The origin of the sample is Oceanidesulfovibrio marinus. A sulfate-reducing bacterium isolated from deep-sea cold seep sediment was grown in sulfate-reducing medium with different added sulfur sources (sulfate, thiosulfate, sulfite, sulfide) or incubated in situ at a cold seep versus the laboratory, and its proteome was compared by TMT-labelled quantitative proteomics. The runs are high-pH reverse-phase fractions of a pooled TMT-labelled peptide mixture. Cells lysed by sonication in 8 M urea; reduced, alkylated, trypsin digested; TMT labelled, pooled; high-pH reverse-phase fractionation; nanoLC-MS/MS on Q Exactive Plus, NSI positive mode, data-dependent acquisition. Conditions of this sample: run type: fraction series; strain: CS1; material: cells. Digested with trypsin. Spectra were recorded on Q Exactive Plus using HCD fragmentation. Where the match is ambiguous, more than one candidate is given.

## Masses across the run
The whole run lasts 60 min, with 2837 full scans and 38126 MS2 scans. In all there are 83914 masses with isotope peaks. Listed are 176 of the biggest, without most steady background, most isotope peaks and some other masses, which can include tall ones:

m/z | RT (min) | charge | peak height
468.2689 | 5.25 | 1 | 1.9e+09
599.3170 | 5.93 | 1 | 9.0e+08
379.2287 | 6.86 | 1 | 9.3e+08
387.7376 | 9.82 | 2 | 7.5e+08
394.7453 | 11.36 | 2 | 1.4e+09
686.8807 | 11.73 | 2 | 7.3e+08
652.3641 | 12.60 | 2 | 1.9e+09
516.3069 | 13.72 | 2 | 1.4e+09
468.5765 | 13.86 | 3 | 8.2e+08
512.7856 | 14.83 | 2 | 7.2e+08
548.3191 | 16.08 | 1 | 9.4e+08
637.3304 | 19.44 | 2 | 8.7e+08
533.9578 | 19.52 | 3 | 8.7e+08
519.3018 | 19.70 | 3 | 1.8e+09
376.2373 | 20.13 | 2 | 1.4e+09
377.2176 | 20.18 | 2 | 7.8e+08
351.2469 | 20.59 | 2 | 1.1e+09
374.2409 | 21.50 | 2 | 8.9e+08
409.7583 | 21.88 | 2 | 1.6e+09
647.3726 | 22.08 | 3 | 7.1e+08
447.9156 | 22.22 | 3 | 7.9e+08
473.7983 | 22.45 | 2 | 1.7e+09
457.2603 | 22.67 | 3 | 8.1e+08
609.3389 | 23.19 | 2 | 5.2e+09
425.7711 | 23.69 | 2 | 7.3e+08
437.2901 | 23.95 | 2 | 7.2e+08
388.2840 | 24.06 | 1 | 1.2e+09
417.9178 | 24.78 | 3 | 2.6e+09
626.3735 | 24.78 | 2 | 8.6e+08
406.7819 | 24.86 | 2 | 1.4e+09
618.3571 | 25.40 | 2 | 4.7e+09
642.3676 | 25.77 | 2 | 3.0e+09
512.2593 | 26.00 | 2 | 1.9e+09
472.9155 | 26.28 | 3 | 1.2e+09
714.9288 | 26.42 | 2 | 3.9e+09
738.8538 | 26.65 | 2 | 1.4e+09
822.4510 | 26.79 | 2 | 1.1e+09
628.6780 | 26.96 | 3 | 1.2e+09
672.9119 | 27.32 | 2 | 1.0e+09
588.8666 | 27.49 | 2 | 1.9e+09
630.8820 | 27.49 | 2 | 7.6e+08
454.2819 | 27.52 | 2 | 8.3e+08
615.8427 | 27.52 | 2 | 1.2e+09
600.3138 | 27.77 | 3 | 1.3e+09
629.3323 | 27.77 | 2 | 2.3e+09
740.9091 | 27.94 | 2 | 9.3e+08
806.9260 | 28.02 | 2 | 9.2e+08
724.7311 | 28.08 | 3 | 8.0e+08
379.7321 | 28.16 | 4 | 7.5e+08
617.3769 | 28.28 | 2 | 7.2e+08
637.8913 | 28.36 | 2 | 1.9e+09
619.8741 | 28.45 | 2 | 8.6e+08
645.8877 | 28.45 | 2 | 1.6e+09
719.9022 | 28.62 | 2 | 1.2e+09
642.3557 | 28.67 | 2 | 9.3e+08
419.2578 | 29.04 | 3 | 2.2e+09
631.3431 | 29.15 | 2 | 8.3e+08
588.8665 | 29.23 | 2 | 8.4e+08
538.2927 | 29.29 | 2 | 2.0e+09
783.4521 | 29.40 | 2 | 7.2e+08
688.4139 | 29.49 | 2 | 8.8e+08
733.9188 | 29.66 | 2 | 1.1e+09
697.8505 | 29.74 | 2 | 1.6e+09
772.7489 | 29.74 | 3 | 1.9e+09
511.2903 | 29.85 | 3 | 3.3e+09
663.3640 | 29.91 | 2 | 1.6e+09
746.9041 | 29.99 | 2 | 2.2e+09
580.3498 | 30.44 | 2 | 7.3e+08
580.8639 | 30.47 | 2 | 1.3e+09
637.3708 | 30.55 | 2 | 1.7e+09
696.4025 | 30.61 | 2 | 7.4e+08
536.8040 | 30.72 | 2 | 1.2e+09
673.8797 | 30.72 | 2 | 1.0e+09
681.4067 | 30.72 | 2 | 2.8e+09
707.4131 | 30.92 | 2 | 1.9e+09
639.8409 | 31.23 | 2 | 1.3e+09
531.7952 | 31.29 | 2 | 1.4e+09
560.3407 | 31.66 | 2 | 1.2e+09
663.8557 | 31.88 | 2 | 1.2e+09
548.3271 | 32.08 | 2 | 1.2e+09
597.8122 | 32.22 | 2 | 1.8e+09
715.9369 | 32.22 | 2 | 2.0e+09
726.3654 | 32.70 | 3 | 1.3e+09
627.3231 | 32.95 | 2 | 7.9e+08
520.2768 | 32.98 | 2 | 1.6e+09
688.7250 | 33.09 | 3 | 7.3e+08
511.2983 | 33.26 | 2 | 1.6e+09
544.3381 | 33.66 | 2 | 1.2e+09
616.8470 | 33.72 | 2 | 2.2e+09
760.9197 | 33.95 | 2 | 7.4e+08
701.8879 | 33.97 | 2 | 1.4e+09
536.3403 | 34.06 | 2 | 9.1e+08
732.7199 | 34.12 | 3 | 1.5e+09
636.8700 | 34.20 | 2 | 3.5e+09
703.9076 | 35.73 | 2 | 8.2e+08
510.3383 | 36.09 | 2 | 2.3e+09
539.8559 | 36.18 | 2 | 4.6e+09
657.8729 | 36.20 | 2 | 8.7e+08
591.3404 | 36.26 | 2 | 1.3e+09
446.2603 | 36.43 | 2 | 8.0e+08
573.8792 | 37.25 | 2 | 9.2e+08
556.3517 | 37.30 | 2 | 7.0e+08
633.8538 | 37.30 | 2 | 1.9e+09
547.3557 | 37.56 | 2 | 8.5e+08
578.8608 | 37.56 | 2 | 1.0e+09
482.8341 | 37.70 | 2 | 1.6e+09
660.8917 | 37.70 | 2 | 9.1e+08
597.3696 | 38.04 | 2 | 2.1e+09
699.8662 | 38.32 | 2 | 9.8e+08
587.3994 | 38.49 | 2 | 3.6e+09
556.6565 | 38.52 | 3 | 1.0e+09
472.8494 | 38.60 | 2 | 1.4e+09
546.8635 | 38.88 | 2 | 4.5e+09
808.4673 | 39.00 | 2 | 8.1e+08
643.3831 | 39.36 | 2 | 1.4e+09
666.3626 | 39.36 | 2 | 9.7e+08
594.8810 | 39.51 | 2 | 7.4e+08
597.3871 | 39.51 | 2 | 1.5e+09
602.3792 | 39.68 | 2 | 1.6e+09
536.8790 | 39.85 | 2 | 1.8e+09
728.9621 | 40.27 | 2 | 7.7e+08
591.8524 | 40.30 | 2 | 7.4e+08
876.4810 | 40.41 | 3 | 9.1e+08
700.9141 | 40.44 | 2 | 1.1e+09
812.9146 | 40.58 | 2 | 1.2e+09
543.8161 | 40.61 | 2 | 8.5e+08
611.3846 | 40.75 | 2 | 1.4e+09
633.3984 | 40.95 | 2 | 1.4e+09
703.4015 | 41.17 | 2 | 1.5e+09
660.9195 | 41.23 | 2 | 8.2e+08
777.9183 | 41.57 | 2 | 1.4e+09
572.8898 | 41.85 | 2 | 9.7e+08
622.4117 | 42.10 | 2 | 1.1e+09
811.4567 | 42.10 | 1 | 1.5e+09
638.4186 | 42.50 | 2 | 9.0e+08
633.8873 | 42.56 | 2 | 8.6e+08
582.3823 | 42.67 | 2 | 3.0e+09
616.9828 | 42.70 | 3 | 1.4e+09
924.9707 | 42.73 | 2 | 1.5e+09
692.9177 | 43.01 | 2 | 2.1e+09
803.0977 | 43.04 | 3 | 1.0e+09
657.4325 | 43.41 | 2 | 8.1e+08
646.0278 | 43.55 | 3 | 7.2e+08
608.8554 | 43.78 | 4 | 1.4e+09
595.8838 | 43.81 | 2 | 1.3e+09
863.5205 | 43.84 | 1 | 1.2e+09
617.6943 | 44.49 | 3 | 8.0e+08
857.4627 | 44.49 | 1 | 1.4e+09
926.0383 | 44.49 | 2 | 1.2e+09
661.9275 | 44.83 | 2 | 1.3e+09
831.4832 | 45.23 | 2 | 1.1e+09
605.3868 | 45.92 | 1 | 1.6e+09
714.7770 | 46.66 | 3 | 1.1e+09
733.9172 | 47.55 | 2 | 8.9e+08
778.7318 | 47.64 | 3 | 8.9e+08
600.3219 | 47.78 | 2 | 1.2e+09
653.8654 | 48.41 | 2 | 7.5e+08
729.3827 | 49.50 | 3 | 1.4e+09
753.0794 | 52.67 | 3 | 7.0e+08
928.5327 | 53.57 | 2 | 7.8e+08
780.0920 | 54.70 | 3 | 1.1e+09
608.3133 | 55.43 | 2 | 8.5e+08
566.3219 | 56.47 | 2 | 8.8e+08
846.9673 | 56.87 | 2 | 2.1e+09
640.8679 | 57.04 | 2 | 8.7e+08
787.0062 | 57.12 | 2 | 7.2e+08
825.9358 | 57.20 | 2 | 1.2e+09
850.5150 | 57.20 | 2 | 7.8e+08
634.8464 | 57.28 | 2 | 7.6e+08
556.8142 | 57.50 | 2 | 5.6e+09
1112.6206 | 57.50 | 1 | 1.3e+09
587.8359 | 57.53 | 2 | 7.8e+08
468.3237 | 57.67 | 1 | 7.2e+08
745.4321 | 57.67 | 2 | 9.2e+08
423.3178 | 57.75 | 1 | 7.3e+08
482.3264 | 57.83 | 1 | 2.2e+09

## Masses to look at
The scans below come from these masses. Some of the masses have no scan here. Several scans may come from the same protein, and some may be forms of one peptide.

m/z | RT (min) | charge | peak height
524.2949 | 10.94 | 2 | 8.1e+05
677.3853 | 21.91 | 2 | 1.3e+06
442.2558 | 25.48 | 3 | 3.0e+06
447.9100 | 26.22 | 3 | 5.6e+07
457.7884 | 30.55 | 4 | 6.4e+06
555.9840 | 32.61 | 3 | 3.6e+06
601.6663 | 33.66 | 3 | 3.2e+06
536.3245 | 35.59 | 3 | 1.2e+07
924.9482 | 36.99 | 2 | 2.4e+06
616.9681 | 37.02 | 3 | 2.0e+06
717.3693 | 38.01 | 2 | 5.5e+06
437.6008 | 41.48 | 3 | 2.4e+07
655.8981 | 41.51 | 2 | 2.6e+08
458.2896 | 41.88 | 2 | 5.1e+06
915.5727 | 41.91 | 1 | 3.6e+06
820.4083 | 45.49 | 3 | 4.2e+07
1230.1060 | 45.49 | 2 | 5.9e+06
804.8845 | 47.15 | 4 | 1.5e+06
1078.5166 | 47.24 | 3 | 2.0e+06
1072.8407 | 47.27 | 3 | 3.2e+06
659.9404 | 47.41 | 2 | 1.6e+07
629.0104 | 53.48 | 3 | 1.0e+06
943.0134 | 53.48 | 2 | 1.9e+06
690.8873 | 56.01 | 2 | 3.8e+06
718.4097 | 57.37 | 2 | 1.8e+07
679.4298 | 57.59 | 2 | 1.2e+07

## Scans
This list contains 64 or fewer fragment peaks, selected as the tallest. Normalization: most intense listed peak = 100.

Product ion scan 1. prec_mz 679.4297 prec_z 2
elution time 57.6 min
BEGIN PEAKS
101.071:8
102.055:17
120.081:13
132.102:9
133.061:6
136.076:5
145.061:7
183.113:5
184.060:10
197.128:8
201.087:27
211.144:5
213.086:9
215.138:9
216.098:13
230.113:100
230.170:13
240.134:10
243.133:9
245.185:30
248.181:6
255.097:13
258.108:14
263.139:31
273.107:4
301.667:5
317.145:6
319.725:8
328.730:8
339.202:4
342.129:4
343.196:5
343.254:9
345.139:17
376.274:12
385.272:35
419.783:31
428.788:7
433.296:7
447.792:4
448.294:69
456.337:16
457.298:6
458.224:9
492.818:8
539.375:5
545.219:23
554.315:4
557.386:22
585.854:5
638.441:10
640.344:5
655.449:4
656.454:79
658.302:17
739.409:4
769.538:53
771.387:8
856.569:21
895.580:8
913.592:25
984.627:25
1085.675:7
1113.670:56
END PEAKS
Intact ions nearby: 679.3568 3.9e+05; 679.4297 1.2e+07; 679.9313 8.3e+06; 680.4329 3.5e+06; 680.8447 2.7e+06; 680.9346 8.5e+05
Assigned peaks:
132.102	y(1)
245.185	y(2)
343.254	b(1)
456.337	b(2)
557.386	b(3)
656.454	b(4)
769.538	b(5)
856.569	b(6)
913.592	b(7)
984.627	b(8)
1113.670	b(9)
539.375	b(3)-H2O
638.441	b(4)-H2O
895.580	b(7)-H2O
1085.675	a(9)
216.098	int SGA
258.108	int GAE
345.139	int SGAE
102.055	imm. E
230.170	cleaved tag
Top hit: (+229.16)-LITVLSGAEII
Confidence in the match: high
From: HD domain-containing protein (DQK91_13800, A0A6P1ZEQ1)

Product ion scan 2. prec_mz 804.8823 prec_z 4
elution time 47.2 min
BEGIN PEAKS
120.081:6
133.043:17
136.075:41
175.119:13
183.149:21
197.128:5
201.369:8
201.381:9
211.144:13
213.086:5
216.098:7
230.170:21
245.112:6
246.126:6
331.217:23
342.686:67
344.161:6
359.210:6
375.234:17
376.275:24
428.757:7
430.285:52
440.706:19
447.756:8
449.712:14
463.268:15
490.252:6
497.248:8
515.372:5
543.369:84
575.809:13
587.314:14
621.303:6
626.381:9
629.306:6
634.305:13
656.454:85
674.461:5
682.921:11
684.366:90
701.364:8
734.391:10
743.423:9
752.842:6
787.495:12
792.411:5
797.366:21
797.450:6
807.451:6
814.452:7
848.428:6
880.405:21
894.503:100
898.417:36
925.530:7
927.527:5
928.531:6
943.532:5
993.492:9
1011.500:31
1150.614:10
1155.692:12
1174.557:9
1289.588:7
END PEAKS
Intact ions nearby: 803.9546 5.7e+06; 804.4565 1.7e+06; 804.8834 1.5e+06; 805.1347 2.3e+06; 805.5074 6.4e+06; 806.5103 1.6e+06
Assigned peaks:
175.119	y(1)
375.234	y(3)
587.314	y(5)
684.366	y(6)
342.686	y(6)²⁺
797.450	y(7)
894.503	y(8)
447.756	y(8)²⁺
359.210	b(1)
490.252	b(2)
634.305	b(4)
797.366	b(5)
898.417	b(6)
1011.500	b(7)
1174.557	b(8)
1289.588	b(9)
880.405	b(6)-H2O
993.492	b(7)-H2O
331.217	a(1)
183.149	int LP-CO
211.144	int LP
213.086	int PD
216.098	int NT
133.043	imm. C(cam)
136.075	imm. Y
230.170	cleaved tag
Top hit: (+229.16)-EMSGYTIYDNTSNNTEC(+57.02)LPLPPDSLR
Confidence in the match: high
From: Class I SAM-dependent methyltransferase (E8L03_13100, A0ABX6NHS8)

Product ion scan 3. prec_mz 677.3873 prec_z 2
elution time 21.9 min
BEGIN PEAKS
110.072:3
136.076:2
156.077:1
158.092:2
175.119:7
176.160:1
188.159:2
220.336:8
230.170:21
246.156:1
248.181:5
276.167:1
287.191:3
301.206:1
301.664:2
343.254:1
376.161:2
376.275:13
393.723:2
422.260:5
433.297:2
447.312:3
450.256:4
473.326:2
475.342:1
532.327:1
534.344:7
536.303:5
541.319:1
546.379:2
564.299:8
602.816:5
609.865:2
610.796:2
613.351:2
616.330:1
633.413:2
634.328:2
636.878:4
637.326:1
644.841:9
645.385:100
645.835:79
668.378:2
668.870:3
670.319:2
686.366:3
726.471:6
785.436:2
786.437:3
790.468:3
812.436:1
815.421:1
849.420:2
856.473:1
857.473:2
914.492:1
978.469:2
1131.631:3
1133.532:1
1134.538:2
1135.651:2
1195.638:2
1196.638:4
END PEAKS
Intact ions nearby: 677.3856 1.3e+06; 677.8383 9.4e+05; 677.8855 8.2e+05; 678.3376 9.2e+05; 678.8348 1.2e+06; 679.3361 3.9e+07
Assigned peaks:
376.275	y(1)
475.342	y(2)
546.379	y(3)
790.468	y(5)
287.191	b(1)
450.256	b(2)
564.299	b(3)
726.471	y(5)-CH4SO
815.421	b(6)-CH4SO
914.492	b(7)-CH4SO
422.260	a(2)
536.303	a(3)
645.385	precursor-CH4SO²⁺
668.378	precursor-H2O²⁺
668.870	precursor-NH3²⁺
136.076	imm. Y
230.170	cleaved tag
Top hit: (+229.16)-GYNPM(+15.99)AVK(+229.16)
Confidence in the match: fairly high
From: Crossover junction endodeoxyribonuclease RuvC (ruvC, A0A6P1ZLR3)

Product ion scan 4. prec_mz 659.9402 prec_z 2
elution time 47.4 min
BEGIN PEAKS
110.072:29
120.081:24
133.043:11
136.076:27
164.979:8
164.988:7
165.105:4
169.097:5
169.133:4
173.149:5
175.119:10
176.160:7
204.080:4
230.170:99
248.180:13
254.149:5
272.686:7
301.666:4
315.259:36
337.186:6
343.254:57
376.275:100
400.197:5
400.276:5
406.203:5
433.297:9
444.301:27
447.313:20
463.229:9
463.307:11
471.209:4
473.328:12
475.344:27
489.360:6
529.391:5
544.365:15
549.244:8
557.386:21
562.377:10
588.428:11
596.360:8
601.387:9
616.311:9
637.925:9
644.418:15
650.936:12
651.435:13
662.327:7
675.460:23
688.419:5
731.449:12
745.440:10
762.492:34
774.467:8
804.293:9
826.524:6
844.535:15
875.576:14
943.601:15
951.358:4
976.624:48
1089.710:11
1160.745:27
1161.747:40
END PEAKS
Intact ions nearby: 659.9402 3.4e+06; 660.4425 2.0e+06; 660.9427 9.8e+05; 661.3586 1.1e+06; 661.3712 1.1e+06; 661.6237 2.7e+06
Assigned peaks:
376.275	y(1)
475.344	y(2)
588.428	y(3)
675.460	y(4)
762.492	y(5)
875.576	y(6)
976.624	y(7)
343.254	b(1)
444.301	b(2)
557.386	b(3)
644.418	b(4)
731.449	b(5)
844.535	b(6)
943.601	b(7)
826.524	b(6)-H2O
315.259	a(1)
529.391	a(3)
650.936	precursor-H2O²⁺
230.170	cleaved tag
651.435	precursor-H2O²⁺ iso1
Top hit: (+229.16)-ITLSSLVK(+229.16)
Confidence in the match: high
From: Tetratricopeptide repeat protein (DQK91_15020, A0A6P1ZE75)

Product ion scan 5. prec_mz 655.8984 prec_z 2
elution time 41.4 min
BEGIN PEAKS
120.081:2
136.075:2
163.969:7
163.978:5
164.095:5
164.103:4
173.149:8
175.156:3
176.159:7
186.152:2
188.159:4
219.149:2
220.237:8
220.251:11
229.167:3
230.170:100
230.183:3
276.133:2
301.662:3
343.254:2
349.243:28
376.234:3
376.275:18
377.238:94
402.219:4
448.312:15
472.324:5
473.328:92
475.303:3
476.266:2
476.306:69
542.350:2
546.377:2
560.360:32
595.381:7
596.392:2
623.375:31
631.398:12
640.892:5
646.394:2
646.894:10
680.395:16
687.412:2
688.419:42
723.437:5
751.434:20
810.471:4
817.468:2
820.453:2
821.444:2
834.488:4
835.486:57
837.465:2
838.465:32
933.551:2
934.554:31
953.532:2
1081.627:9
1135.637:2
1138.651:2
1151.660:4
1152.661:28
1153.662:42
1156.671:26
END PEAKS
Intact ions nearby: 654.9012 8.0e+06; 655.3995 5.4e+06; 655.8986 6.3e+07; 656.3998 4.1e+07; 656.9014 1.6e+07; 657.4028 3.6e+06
Assigned peaks:
376.275	y(1)
473.328	y(2)
560.360	y(3)
631.398	y(4)
688.419	y(5)
835.486	y(6)
934.554	y(7)
377.238	b(1)
476.306	b(2)
623.375	b(3)
680.395	b(4)
751.434	b(5)
838.465	b(6)
542.350	y(3)-H2O
820.453	b(6)-H2O
349.243	a(1)
448.312	a(2)
595.381	a(3)
723.437	a(5)
810.471	a(6)
646.894	precursor-H2O²⁺
276.133	int FGA
120.081	imm. F
230.170	cleaved tag
Top hit: (+229.16)-FVFGASPK(+229.16)
Confidence in the match: high
From: Class I SAM-dependent methyltransferase (E8L03_13100, A0ABX6NHS8)

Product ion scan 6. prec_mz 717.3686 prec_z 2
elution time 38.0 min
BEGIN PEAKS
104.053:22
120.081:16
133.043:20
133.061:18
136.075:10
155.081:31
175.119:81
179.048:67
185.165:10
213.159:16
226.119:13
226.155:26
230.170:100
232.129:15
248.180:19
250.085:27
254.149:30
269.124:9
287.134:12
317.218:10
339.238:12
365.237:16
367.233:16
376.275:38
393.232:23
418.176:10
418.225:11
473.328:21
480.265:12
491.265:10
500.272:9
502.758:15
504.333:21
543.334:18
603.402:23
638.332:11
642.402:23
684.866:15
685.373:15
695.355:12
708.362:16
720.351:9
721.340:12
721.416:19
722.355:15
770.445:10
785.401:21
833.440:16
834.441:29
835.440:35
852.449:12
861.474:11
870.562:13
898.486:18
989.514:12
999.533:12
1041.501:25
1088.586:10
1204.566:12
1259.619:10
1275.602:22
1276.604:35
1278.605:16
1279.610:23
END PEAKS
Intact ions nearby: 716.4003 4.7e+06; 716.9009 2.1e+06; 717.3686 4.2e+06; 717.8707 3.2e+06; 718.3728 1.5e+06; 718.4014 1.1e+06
Assigned peaks:
175.119	y(1)
1041.501	y(9)
393.232	b(1)
480.265	b(2)
638.332	b(4)
785.401	b(5)
898.486	b(6)
999.533	b(7)
1259.619	b(9)
287.134	y(2)-NH3
418.176	y(3)-NH3
365.237	a(1)
708.362	precursor-H2O²⁺
104.053	imm. M
120.081	imm. F
136.075	imm. Y
230.170	cleaved tag
Top hit: (+229.16)-YSASFLTMER
Confidence in the match: high
From: HD domain-containing protein (DQK91_13800, A0A6P1ZEQ1)

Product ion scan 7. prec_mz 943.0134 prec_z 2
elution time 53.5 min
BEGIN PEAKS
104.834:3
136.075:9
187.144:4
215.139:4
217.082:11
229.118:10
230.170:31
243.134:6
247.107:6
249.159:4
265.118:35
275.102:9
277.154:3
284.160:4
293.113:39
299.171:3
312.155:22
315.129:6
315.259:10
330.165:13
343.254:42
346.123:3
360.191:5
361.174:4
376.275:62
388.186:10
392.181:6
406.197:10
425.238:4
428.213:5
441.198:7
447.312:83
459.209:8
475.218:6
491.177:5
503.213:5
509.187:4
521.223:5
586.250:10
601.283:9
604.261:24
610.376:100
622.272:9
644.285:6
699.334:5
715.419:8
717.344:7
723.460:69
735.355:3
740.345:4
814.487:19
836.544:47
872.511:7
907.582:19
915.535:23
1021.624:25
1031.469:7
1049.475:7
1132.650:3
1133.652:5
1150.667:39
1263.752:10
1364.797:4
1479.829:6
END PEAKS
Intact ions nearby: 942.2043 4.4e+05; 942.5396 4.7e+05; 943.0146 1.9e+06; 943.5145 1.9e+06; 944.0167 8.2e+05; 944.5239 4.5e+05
Assigned peaks:
376.275	y(1)
447.312	y(2)
610.376	y(3)
723.460	y(4)
836.544	y(5)
907.582	y(6)
1021.624	y(7)
1150.667	y(8)
1263.752	y(9)
1364.797	y(10)
1479.829	y(11)
293.113	b(2)
406.197	b(3)
521.223	b(4)
622.272	b(5)
735.355	b(6)
1049.475	b(9)
1132.650	y(8)-H2O
275.102	b(2)-H2O
388.186	b(3)-H2O
503.213	b(4)-H2O
604.261	b(5)-H2O
717.344	b(6)-H2O
1031.469	b(9)-H2O
265.118	a(2)
187.144	int TI-CO
215.139	int TI
217.082	int DT
229.118	int ID
243.134	int IE
249.159	int YI-CO
277.154	int YI
299.171	int NAL
312.155	int IDT-H2O
315.129	int ENA
330.165	int IDT
392.181	int YID
428.213	int IENA
459.209	int DTIE
136.075	imm. Y
230.170	cleaved tag
Top hit: EYIDTIENALLYAK(+229.16)
Confidence in the match: high
From: Class I SAM-dependent methyltransferase (E8L03_13100, A0ABX6NHS8)

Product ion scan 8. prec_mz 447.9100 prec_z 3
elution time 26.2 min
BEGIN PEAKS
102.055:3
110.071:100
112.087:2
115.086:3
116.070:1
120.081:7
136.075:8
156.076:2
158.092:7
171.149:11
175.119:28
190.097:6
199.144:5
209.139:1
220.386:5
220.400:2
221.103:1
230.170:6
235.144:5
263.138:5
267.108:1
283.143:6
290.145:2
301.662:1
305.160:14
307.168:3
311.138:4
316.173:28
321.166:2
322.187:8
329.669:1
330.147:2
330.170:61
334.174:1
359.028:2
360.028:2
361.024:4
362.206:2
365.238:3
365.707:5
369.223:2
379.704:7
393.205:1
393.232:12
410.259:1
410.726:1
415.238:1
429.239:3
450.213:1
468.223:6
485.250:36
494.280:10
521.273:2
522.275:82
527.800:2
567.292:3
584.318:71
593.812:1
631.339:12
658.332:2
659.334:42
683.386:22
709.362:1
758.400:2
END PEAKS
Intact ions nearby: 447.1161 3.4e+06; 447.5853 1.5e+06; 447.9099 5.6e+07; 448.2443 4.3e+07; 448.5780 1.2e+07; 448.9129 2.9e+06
Assigned peaks:
175.119	y(1)
322.187	y(2)
485.250	y(3)
584.318	y(4)
683.386	y(5)
410.726	y(6)²⁺
393.232	b(1)
522.275	b(2)
659.334	b(3)
330.170	b(3)²⁺
758.400	b(4)
379.704	b(4)²⁺
429.239	b(5)²⁺
158.092	y(1)-NH3
305.160	y(2)-NH3
468.223	y(3)-NH3
567.292	y(4)-NH3
321.166	b(3)-H2O²⁺
365.238	a(1)
494.280	a(2)
631.339	a(3)
171.149	int VV-CO
199.144	int VV
235.144	int VY-CO
263.138	int VY
267.108	int EH
283.143	int YF-CO
311.138	int YF
362.206	int VVY
102.055	imm. E
110.071	imm. H
112.087	imm. R-NH3
120.081	imm. F
136.075	imm. Y
230.170	cleaved tag
Top hit: (+229.16)-YEHVVYFR
Confidence in the match: high
From: Class I SAM-dependent methyltransferase (E8L03_13100, A0ABX6NHS8)

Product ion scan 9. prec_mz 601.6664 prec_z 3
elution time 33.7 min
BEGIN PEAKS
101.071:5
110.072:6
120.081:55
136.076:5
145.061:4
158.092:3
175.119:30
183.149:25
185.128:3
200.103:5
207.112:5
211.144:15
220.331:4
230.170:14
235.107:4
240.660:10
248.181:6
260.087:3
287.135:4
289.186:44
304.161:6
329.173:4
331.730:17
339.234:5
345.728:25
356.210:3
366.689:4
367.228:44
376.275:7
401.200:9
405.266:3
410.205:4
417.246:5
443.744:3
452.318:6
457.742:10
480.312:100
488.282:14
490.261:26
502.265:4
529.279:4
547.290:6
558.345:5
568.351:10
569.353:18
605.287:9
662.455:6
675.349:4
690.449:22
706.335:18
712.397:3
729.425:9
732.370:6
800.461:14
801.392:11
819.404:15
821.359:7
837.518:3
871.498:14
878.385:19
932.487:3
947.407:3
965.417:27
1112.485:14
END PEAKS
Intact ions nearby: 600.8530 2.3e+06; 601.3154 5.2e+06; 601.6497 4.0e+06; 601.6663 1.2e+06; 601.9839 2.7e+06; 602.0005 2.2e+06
Assigned peaks:
175.119	y(1)
304.161	y(2)
417.246	y(3)
488.282	y(4)
729.425	y(6)
800.461	y(7)
871.498	y(8)
547.290	b(3)
675.349	b(4)
732.370	b(5)
819.404	b(6)
932.487	b(7)
158.092	y(1)-NH3
287.135	y(2)-NH3
712.397	y(6)-NH3
356.210	y(6)-H2O²⁺
529.279	b(3)-H2O
801.392	b(6)-H2O
101.071	imm. Q
230.170	cleaved tag
Top hit: (+229.16)-ESTQGSLAAQIALER
Confidence in the match: high
From: Prepilin-type N-terminal cleavage/methylation domain-containing protein (DQK91_00655, A0A6P1ZMA6)

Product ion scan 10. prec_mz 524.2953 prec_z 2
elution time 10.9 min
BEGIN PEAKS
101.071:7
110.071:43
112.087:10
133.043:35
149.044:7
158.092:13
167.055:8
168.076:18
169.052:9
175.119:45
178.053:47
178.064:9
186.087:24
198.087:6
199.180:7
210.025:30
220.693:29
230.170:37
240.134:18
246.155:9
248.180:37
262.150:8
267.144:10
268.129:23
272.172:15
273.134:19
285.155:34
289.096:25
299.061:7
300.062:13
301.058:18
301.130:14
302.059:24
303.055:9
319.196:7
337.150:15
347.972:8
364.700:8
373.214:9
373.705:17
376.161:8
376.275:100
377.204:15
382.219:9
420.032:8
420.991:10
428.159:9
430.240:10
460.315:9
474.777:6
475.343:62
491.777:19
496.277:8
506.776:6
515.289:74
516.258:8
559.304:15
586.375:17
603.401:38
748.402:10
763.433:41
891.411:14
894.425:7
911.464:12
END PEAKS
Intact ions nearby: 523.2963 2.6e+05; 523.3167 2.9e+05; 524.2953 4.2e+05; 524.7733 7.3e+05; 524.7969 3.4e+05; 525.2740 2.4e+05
Assigned peaks:
376.275	y(1)
475.343	y(2)
603.401	y(3)
763.433	y(4)
382.219	y(4)²⁺
186.087	b(2)
285.155	b(3)
586.375	y(3)-NH3
373.705	y(4)-NH3²⁺
168.076	b(2)-H2O
267.144	b(3)-H2O
268.129	b(3)-NH3
428.159	b(4)-NH3
101.071	a(1)
158.092	a(2)
515.289	precursor-H2O²⁺
133.043	imm. C(cam)
230.170	cleaved tag
Top hit: QGVC(+57.02)QVK(+229.16)
Confidence in the match: high
From: Tetratricopeptide repeat protein (DQK91_15020, A0A6P1ZE75)

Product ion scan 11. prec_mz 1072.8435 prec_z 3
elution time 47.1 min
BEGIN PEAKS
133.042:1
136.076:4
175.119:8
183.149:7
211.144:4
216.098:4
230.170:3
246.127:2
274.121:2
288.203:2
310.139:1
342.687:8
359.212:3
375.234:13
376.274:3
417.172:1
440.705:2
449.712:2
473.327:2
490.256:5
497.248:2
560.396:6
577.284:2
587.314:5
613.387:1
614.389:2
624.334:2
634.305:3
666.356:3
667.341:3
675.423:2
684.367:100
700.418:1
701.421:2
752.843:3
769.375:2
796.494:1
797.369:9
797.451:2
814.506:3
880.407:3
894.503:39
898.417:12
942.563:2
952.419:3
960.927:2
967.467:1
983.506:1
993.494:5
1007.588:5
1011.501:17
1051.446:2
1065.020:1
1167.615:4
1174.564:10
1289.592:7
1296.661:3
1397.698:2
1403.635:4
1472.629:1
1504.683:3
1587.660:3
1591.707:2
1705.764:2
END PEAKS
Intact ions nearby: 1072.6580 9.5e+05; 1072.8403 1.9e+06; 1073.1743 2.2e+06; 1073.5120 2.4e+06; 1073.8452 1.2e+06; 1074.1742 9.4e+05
The same neutral mass as scan 2, in a different charge state and at about the same time. Shared peaks include scan 2's b(9), y(1), y(3), y(5), y(6), y(6)²⁺, y(7) and y(8).
Assigned peaks:
175.119	y(1)
288.203	y(2)
375.234	y(3)
587.314	y(5)
684.367	y(6)
342.687	y(6)²⁺
797.451	y(7)
894.503	y(8)
1007.588	y(9)
1167.615	y(10)
1296.661	y(11)
1397.698	y(12)
359.212	b(1)
490.256	b(2)
577.284	b(3)
634.305	b(4)
797.369	b(5)
898.417	b(6)
1011.501	b(7)
1174.564	b(8)
1289.592	b(9)
1403.635	b(10)
1504.683	b(11)
1591.707	b(12)
1705.764	b(13)
666.356	y(6)-H2O
667.341	y(6)-NH3
880.407	b(6)-H2O
993.494	b(7)-H2O
769.375	a(5)
983.506	a(7)
183.149	int LP-CO
211.144	int LP
216.098	int NT
246.127	int C(+57.02)L-CO
274.121	int C(+57.02)L
310.139	int PPD
417.172	int NTSN
133.042	imm. C(cam)
136.076	imm. Y
230.170	cleaved tag
Top hit: (+229.16)-EMSGYTIYDNTSNNTEC(+57.02)LPLPPDSLR
Confidence in the match: high
From: Class I SAM-dependent methyltransferase (E8L03_13100, A0ABX6NHS8)

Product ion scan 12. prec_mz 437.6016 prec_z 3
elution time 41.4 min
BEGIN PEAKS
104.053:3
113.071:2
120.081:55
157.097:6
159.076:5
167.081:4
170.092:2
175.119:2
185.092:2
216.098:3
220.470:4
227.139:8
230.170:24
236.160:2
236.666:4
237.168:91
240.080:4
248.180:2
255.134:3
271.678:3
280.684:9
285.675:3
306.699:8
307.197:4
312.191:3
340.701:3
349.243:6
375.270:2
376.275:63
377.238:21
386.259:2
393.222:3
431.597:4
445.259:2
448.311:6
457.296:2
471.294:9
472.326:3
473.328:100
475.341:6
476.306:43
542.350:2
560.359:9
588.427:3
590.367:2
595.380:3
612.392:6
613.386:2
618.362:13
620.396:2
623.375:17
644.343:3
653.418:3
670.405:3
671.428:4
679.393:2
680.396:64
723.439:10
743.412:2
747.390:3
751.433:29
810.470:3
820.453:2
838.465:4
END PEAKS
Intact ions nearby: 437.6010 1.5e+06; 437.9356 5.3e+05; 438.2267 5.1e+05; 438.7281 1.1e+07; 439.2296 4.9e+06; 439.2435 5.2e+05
Same neutral mass as scan 5, at another charge and at about the same time. The peaks in common include scan 5's b(2), b(3), b(4), b(5), b(6), y(1), y(2) and y(3).
Assigned peaks:
376.275	y(1)
473.328	y(2)
237.168	y(2)²⁺
560.359	y(3)
280.684	y(3)²⁺
312.191	y(7)³⁺
377.238	b(1)
476.306	b(2)
623.375	b(3)
680.396	b(4)
751.433	b(5)
838.465	b(6)
542.350	y(3)-H2O
271.678	y(3)-H2O²⁺
613.386	y(4)-H2O
307.197	y(4)-H2O²⁺
670.405	y(5)-H2O
820.453	b(6)-H2O
349.243	a(1)
448.311	a(2)
595.380	a(3)
723.439	a(5)
810.470	a(6)
431.597	precursor-H2O³⁺
157.097	int SP-CO
159.076	int AS
167.081	int SP-H2O
185.092	int SP
216.098	int GAS
120.081	imm. F
230.170	cleaved tag
Top hit: (+229.16)-FVFGASPK(+229.16)
Confidence in the match: high
From: Class I SAM-dependent methyltransferase (E8L03_13100, A0ABX6NHS8)

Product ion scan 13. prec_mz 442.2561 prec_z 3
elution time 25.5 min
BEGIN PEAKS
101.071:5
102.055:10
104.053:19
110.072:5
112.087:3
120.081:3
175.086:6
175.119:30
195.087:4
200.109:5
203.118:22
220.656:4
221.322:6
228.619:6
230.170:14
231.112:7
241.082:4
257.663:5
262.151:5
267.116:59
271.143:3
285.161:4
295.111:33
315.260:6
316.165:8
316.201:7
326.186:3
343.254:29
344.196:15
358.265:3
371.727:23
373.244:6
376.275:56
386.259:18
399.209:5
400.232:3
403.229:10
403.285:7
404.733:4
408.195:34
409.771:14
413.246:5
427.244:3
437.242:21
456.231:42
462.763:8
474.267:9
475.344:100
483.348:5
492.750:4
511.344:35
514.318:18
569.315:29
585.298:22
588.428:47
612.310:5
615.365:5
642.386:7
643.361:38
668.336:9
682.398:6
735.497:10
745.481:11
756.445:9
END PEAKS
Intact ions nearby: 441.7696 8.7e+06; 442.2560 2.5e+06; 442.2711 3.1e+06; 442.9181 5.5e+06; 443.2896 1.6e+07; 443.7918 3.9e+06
Assigned peaks:
175.119	y(1)
262.151	y(2)
399.209	y(3)
200.109	y(3)²⁺
456.231	y(4)
228.619	y(4)²⁺
569.315	y(5)
285.161	y(5)²⁺
682.398	y(6)
386.259	b(2)
514.318	b(3)
643.361	b(4)
756.445	b(5)
358.265	a(2)
615.365	a(4)
101.071	imm. Q
102.055	imm. E
110.072	imm. H
112.087	imm. R-NH3
230.170	cleaved tag
Top hit: (+229.16)-GVQELLGHSR
Confidence in the match: high
From: Tyrosine recombinase XerC (xerC, A0ABX6NFB1)

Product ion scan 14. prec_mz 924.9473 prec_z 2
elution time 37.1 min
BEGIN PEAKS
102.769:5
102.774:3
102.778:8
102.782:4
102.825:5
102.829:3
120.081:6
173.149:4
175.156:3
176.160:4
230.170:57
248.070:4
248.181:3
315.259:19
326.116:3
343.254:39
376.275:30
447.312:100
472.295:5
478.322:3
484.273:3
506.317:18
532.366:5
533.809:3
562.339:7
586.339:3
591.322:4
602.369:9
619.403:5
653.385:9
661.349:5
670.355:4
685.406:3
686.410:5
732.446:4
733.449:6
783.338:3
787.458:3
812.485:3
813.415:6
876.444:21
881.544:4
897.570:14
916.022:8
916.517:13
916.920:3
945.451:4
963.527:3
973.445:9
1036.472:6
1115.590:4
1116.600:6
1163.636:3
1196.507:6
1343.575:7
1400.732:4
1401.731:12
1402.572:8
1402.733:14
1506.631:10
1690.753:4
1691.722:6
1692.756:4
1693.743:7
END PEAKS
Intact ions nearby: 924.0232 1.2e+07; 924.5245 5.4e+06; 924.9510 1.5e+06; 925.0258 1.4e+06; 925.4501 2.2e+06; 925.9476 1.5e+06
Assigned peaks:
376.275	y(1)
447.312	y(2)
562.339	y(3)
876.444	y(6)
1036.472	y(7)
1196.507	y(8)
1343.575	y(9)
1506.631	y(10)
343.254	b(1)
506.317	b(2)
653.385	b(3)
813.415	b(4)
973.445	b(5)
1402.572	b(9)
315.259	a(1)
478.322	a(2)
945.451	a(5)
120.081	imm. F
230.170	cleaved tag
Top hit: (+229.16)-IYFC(+57.02)C(+57.02)PGC(+57.02)DAK(+229.16)
Confidence in the match: high
From: YHS domain-containing protein (DQK91_16950, A0A6P1ZDN8)

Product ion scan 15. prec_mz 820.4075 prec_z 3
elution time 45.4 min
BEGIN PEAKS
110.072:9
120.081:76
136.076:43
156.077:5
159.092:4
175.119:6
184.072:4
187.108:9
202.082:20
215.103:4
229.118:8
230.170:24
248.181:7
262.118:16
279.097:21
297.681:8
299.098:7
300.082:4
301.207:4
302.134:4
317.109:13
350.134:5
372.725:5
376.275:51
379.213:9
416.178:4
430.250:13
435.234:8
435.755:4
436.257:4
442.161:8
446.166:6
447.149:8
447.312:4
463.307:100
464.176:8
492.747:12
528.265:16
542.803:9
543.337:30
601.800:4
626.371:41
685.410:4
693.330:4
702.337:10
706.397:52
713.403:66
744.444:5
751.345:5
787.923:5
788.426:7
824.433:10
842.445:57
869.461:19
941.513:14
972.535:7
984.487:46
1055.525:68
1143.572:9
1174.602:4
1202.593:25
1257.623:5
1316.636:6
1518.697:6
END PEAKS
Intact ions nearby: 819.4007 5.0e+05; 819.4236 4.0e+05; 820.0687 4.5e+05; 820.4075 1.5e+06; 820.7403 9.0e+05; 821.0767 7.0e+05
Assigned peaks:
376.275	y(1)
463.307	y(2)
626.371	y(3)
713.403	y(4)
842.445	y(5)
941.513	y(6)
1143.572	y(8)
1257.623	y(9)
301.207	b(1)
430.250	b(2)
543.337	b(3)
706.397	b(4)
869.461	b(5)
984.487	b(6)
1055.525	b(7)
1202.593	b(8)
1316.636	b(9)
1518.697	b(11)
824.433	y(5)-H2O
1174.602	a(8)
184.072	int NS-H2O
187.108	int DV-CO
202.082	int NS
215.103	int DV
229.118	int VE
262.118	int FN
279.097	int YD
299.098	int NSD-H2O
302.134	int SDV
317.109	int NSD
350.134	int YDA
416.178	int NSDV
442.161	int YYD
464.176	int FNSD
120.081	imm. F
136.076	imm. Y
230.170	cleaved tag
Top hit: (+229.16)-AEIYYDAFNSDVESYSK(+229.16)
Confidence in the match: high
From: Class I SAM-dependent methyltransferase (E8L03_13100, A0ABX6NHS8)

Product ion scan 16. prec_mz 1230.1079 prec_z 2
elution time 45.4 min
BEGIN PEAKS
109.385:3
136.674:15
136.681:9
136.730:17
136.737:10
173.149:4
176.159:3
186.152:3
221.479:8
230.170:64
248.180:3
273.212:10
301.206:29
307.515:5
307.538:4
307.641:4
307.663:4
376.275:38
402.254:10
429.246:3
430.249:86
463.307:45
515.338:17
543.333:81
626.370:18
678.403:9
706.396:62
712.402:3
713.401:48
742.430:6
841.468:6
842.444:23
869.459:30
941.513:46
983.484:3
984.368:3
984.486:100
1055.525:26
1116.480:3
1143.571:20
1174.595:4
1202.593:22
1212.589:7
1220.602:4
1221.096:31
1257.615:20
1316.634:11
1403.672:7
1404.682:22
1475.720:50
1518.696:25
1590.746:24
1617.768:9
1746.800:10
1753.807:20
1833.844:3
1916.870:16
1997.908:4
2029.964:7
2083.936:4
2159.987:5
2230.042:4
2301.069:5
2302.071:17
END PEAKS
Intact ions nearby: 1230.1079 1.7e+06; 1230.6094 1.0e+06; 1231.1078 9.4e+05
Same neutral mass as scan 15, at another charge and at about the same time. Shared peaks include scan 15's y(1), y(2), y(3), y(4), y(5), y(6), y(8) and y(9).
Assigned peaks:
376.275	y(1)
463.307	y(2)
626.370	y(3)
713.401	y(4)
842.444	y(5)
941.513	y(6)
1143.571	y(8)
1257.615	y(9)
1404.682	y(10)
1475.720	y(11)
1590.746	y(12)
1753.807	y(13)
1916.870	y(14)
2029.964	y(15)
301.206	b(1)
430.249	b(2)
543.333	b(3)
706.396	b(4)
869.459	b(5)
984.486	b(6)
1055.525	b(7)
1202.593	b(8)
1316.634	b(9)
1403.672	b(10)
1518.696	b(11)
1617.768	b(12)
1746.800	b(13)
1833.844	b(14)
2083.936	b(16)
273.212	a(1)
402.254	a(2)
515.338	a(3)
678.403	a(4)
841.468	a(5)
1174.595	a(8)
1221.096	precursor-H2O²⁺
230.170	cleaved tag
Top hit: (+229.16)-AEIYYDAFNSDVESYSK(+229.16)
Confidence in the match: high
From: Class I SAM-dependent methyltransferase (E8L03_13100, A0ABX6NHS8)

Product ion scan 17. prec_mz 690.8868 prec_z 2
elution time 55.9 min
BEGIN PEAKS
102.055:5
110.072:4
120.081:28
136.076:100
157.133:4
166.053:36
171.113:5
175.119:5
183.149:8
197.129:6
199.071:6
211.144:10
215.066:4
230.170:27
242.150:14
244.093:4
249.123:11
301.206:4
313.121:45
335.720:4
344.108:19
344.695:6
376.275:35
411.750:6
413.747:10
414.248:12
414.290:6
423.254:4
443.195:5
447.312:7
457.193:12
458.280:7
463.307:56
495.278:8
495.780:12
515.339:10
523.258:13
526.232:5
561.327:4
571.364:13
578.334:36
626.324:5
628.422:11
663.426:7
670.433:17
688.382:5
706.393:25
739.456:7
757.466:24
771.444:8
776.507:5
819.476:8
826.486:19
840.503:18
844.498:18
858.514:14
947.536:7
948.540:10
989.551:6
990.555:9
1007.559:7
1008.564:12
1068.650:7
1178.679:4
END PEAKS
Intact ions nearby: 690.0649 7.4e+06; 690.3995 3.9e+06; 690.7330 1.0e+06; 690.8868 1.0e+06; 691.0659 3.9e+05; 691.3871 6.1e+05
Assigned peaks:
166.053	y(1)
313.121	y(2)
523.258	y(4)
458.280	b(2)
571.364	b(3)
670.433	b(4)
757.466	b(5)
858.514	b(6)
1068.650	b(8)
249.123	y(2)-CH4SO
739.456	b(5)-H2O
840.503	b(6)-H2O
102.055	imm. E
120.081	imm. F
230.170	cleaved tag
Top hit: (+229.16)-VELVSTPLFM(+15.99)
Confidence in the match: high
From: Transmembrane protein (Alph_Pro_TM) (E8L03_12550, A0ABX6NHS3)

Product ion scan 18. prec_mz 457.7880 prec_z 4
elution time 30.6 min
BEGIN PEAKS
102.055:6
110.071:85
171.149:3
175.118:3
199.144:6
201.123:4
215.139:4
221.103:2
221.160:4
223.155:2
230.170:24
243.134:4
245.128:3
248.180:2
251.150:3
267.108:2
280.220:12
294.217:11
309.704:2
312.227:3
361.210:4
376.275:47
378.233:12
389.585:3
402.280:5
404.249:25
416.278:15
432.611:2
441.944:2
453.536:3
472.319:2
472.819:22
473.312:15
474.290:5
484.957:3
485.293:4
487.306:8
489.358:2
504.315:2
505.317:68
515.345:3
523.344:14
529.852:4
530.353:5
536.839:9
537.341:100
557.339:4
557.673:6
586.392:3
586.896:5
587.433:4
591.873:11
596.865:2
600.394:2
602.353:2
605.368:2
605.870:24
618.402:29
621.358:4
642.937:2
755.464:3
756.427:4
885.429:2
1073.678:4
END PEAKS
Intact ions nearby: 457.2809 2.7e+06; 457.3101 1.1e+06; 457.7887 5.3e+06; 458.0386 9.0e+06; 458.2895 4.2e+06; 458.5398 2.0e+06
Assigned peaks:
376.275	y(1)
505.317	y(2)
618.402	y(3)
309.704	y(3)²⁺
755.464	y(4)
378.233	y(4)²⁺
621.358	y(8)²⁺
294.217	b(1)²⁺
416.278	b(3)²⁺
472.819	b(4)²⁺
1073.678	b(5)
537.341	b(5)²⁺
605.870	b(6)²⁺
404.249	b(6)³⁺
441.944	b(7)³⁺
484.957	b(8)³⁺
487.306	y(2)-H2O
600.394	y(3)-H2O
596.865	b(6)-H2O²⁺
215.139	int IE-CO
223.155	int HL-CO
243.134	int IE
245.128	int PF
251.150	int HL
267.108	int EH
102.055	imm. E
110.071	imm. H
230.170	cleaved tag
485.293	b(8)³⁺ iso1
Top hit: (+229.16)-K(+229.16)PFIEHLEK(+229.16)
Confidence in the match: high
From: Class I SAM-dependent methyltransferase (E8L03_13100, A0ABX6NHS8)

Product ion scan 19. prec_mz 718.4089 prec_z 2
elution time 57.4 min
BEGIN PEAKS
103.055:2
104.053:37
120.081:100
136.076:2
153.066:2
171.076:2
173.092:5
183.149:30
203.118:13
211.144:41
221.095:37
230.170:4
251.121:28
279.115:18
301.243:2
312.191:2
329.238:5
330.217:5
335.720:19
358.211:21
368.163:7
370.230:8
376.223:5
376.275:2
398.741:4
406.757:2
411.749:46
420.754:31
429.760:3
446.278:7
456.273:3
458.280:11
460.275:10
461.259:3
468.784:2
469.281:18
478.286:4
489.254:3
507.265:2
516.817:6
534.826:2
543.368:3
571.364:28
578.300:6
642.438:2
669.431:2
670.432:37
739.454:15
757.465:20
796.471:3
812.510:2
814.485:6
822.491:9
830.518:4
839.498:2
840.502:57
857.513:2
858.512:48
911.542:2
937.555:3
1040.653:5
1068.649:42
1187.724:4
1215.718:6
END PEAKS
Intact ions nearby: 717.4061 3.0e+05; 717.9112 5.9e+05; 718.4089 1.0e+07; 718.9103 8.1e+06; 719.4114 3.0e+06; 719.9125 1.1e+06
Relative to scan 17, this peptide measures about 55.04 Da heavier. The peaks in common include scan 17's b(2), b(3), b(4), b(5), b(6) and b(8). Shifted by that mass: that scan's y(1) to 221.095 (y(2) here), y(2) to 368.163 (y(3) here), y(4) to 578.300 (y(5) here).
Assigned peaks:
221.095	y(2)
368.163	y(3)
578.300	y(5)
329.238	b(1)
458.280	b(2)
571.364	b(3)
670.432	b(4)
757.465	b(5)
858.512	b(6)
1068.649	b(8)
1215.718	b(9)
739.454	b(5)-H2O
840.502	b(6)-H2O
937.555	b(7)-H2O
301.243	a(1)
543.368	a(3)
642.438	a(4)
830.518	a(6)
1040.653	a(8)
1187.724	a(9)
183.149	int PL-CO
211.144	int PL
251.121	int FM-CO
279.115	int FM
312.191	int TPL
358.211	int PLF
489.254	int PLFM
104.053	imm. M
120.081	imm. F
230.170	cleaved tag
Top hit: (+229.16)-VELVSTPLFMA
Confidence in the match: high
From: Transmembrane protein (Alph_Pro_TM) (E8L03_12550, A0ABX6NHS3)

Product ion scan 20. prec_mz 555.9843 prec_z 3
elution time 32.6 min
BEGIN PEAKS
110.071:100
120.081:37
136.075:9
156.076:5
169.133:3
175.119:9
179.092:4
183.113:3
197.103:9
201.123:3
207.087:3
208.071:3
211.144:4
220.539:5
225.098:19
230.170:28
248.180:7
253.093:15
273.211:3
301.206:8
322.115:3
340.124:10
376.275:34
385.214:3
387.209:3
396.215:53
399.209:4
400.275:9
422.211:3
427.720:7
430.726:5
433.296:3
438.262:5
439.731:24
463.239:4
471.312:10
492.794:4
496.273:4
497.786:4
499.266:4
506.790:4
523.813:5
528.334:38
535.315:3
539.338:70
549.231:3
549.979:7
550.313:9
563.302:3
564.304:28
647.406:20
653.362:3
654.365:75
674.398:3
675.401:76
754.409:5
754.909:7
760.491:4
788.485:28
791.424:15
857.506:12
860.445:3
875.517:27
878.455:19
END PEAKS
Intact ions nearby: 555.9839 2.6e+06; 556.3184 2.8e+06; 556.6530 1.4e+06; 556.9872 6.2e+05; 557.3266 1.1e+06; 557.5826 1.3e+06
Assigned peaks:
376.275	y(1)
539.338	y(2)
654.365	y(3)
791.424	y(4)
396.215	y(4)²⁺
878.455	y(5)
439.731	y(5)²⁺
496.273	y(6)²⁺
301.206	b(1)
400.275	b(2)
471.312	b(3)
528.334	b(4)
675.401	b(5)
788.485	b(6)
875.517	b(7)
506.790	b(8)²⁺
564.304	b(9)²⁺
387.209	y(4)-H2O²⁺
860.445	y(5)-H2O
430.726	y(5)-H2O²⁺
857.506	b(7)-H2O
497.786	b(8)-H2O²⁺
273.211	a(1)
647.406	a(5)
760.491	a(6)
549.979	precursor-H2O³⁺
550.313	precursor-NH3³⁺
183.113	int IS-H2O
197.103	int SH-CO
201.123	int IS
207.087	int SH-H2O
225.098	int SH
253.093	int HD
322.115	int SHD-H2O
340.124	int SHD
110.071	imm. H
120.081	imm. F
136.075	imm. Y
230.170	cleaved tag
Top hit: (+229.16)-AVAGFISHDYK(+229.16)
Confidence in the match: high
From: HD domain-containing protein (DQK91_13800, A0A6P1ZEQ1)

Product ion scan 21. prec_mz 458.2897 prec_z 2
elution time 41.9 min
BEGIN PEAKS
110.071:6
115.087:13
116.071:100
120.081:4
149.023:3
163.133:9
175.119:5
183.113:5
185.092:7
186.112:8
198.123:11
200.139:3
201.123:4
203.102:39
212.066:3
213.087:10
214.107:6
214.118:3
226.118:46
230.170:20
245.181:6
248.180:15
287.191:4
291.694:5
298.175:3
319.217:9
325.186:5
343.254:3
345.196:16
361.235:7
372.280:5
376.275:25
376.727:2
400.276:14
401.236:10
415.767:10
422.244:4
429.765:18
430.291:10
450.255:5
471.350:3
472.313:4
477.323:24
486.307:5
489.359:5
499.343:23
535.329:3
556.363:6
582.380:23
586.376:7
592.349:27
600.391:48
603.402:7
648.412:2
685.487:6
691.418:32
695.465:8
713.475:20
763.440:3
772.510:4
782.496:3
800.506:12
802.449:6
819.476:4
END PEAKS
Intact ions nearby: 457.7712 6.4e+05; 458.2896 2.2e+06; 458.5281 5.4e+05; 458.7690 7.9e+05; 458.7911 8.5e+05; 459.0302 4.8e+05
Assigned peaks:
116.071	y(1)
203.102	y(2)
287.191	b(1)
400.276	b(2)
499.343	b(3)
600.391	b(4)
713.475	b(5)
800.506	b(6)
185.092	y(2)-H2O
298.175	y(3)-H2O
582.380	b(4)-H2O
695.465	b(5)-H2O
782.496	b(6)-H2O
372.280	a(2)
471.350	a(3)
772.510	a(6)
183.113	int VT-H2O
201.123	int VT
401.236	int VTLS
230.170	cleaved tag
Top hit: (+229.16)-GLVTLSP
Confidence in the match: fairly high
From: Prepilin-type N-terminal cleavage/methylation domain-containing protein (DQK91_00655, A0A6P1ZMA6)

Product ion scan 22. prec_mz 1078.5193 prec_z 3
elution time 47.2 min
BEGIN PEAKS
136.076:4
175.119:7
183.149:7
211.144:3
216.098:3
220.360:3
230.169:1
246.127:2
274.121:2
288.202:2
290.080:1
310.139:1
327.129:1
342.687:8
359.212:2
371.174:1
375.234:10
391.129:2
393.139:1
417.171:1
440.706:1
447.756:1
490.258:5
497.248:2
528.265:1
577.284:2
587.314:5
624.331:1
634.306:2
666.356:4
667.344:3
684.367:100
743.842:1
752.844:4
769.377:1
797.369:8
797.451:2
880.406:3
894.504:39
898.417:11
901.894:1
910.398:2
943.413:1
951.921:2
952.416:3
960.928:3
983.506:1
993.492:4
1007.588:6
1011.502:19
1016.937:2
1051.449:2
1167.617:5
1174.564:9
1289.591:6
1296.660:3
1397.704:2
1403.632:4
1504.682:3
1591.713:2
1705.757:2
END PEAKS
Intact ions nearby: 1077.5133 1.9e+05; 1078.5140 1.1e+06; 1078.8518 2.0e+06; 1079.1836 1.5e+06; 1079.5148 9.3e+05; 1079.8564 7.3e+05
Assigned peaks:
175.119	y(1)
288.202	y(2)
375.234	y(3)
587.314	y(5)
684.367	y(6)
342.687	y(6)²⁺
797.451	y(7)
359.212	b(1)
490.258	b(2)
577.284	b(3)
634.306	b(4)
797.369	b(5)
898.417	b(6)
1011.502	b(7)
1174.564	b(8)
1289.591	b(9)
1403.632	b(10)
1504.682	b(11)
1591.713	b(12)
1705.757	b(13)
666.356	y(6)-H2O
667.344	y(6)-NH3
880.406	b(6)-H2O
993.492	b(7)-H2O
769.377	a(5)
983.506	a(7)
183.149	int LP-CO
211.144	int LP
216.098	int NT
246.127	int C(+57.02)L-CO
274.121	int C(+57.02)L
290.080	int EC(+57.02)
310.139	int PPD
391.129	int TEC(+57.02)
393.139	int YDN
417.171	int NTSN
136.076	imm. Y
230.169	cleaved tag
Top hit: (+229.16)-EMSGYTIYDNTSNNTEC(+57.02)LP(+15.99)LPPDSLR with an M+1 precursor
Confidence in the match: fairly high
From: Class I SAM-dependent methyltransferase (E8L03_13100, A0ABX6NHS8)

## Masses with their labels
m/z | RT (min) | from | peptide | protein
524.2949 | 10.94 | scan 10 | QGVC(+57.02)QVK(+229.16) | Tetratricopeptide repeat protein (A0A6P1ZE75)
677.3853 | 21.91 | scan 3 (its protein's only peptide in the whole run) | (+229.16)-GYNPM(+15.99)AVK(+229.16) | ruvC (rests on one peptide)
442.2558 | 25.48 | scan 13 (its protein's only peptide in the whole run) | (+229.16)-GVQELLGHSR | xerC (rests on one peptide)
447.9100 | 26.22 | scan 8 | (+229.16)-YEHVVYFR | Class I SAM-dependent methyltransferase (A0ABX6NHS8)
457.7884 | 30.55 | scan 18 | (+229.16)-K(+229.16)PFIEHLEK(+229.16) | Class I SAM-dependent methyltransferase (A0ABX6NHS8)
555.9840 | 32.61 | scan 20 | (+229.16)-AVAGFISHDYK(+229.16) | HD domain-containing protein (A0A6P1ZEQ1)
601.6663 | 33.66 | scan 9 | (+229.16)-ESTQGSLAAQIALER | Prepilin-type N-terminal cleavage/methylation domain-containing protein (A0A6P1ZMA6)
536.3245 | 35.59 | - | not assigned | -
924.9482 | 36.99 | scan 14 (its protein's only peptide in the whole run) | (+229.16)-IYFC(+57.02)C(+57.02)PGC(+57.02)DAK(+229.16) | YHS domain-containing protein (A0A6P1ZDN8) (rests on one peptide)
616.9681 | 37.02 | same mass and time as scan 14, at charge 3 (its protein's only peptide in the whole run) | (+229.16)-IYFC(+57.02)C(+57.02)PGC(+57.02)DAK(+229.16) | YHS domain-containing protein (A0A6P1ZDN8) (rests on one peptide)
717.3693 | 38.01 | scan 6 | (+229.16)-YSASFLTMER | HD domain-containing protein (A0A6P1ZEQ1)
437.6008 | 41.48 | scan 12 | (+229.16)-FVFGASPK(+229.16) | Class I SAM-dependent methyltransferase (A0ABX6NHS8)
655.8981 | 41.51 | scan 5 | (+229.16)-FVFGASPK(+229.16) | Class I SAM-dependent methyltransferase (A0ABX6NHS8)
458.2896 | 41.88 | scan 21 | (+229.16)-GLVTLSP | Prepilin-type N-terminal cleavage/methylation domain-containing protein (A0A6P1ZMA6)
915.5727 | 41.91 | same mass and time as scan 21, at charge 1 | (+229.16)-GLVTLSP | Prepilin-type N-terminal cleavage/methylation domain-containing protein (A0A6P1ZMA6)
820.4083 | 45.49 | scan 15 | (+229.16)-AEIYYDAFNSDVESYSK(+229.16) | Class I SAM-dependent methyltransferase (A0ABX6NHS8)
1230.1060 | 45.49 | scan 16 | (+229.16)-AEIYYDAFNSDVESYSK(+229.16) | Class I SAM-dependent methyltransferase (A0ABX6NHS8)
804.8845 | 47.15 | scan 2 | (+229.16)-EMSGYTIYDNTSNNTEC(+57.02)LPLPPDSLR | Class I SAM-dependent methyltransferase (A0ABX6NHS8)
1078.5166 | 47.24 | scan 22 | (+229.16)-EMSGYTIYDNTSNNTEC(+57.02)LP(+15.99)LPPDSLR with an M+1 precursor | Class I SAM-dependent methyltransferase (A0ABX6NHS8)
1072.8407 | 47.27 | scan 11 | (+229.16)-EMSGYTIYDNTSNNTEC(+57.02)LPLPPDSLR | Class I SAM-dependent methyltransferase (A0ABX6NHS8)
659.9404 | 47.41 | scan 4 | (+229.16)-ITLSSLVK(+229.16) | Tetratricopeptide repeat protein (A0A6P1ZE75)
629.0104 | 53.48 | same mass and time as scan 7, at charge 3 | EYIDTIENALLYAK(+229.16) | Class I SAM-dependent methyltransferase (A0ABX6NHS8)
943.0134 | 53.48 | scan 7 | EYIDTIENALLYAK(+229.16) | Class I SAM-dependent methyltransferase (A0ABX6NHS8)
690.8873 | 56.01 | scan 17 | (+229.16)-VELVSTPLFM(+15.99) | Transmembrane protein (Alph_Pro_TM) (A0ABX6NHS3)
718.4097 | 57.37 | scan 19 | (+229.16)-VELVSTPLFMA | Transmembrane protein (Alph_Pro_TM) (A0ABX6NHS3)
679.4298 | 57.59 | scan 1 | (+229.16)-LITVLSGAEII | HD domain-containing protein (A0A6P1ZEQ1)

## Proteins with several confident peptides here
- Scans 1, 6 and 20: 3 peptides of HD domain-containing protein (DQK91_13800, A0A6P1ZEQ1). These scans cover residues 116-125, 129-139 and 297-307 of its 307 residues.
- Scans 2, 5, 7, 8, 11, 12, 15, 16, 18 and 22: 6 peptides of Class I SAM-dependent methyltransferase (E8L03_13100, A0ABX6NHS8). These scans cover residues 4-34, 46-71 and 255-279 of its 302 residues.
- Scans 4 and 10: 2 peptides of Tetratricopeptide repeat protein (DQK91_15020, A0A6P1ZE75). These scans cover residues 4-11 and 566-572 of its 872 residues.
- Scans 9 and 21: 2 peptides of Prepilin-type N-terminal cleavage/methylation domain-containing protein (DQK91_00655, A0A6P1ZMA6). These scans cover residues 44-58 and 167-173 of its 173 residues.
- Scans 17 and 19: 2 peptides of Transmembrane protein (Alph_Pro_TM) (E8L03_12550, A0ABX6NHS3). These scans cover residues 206-216 of its 252 residues.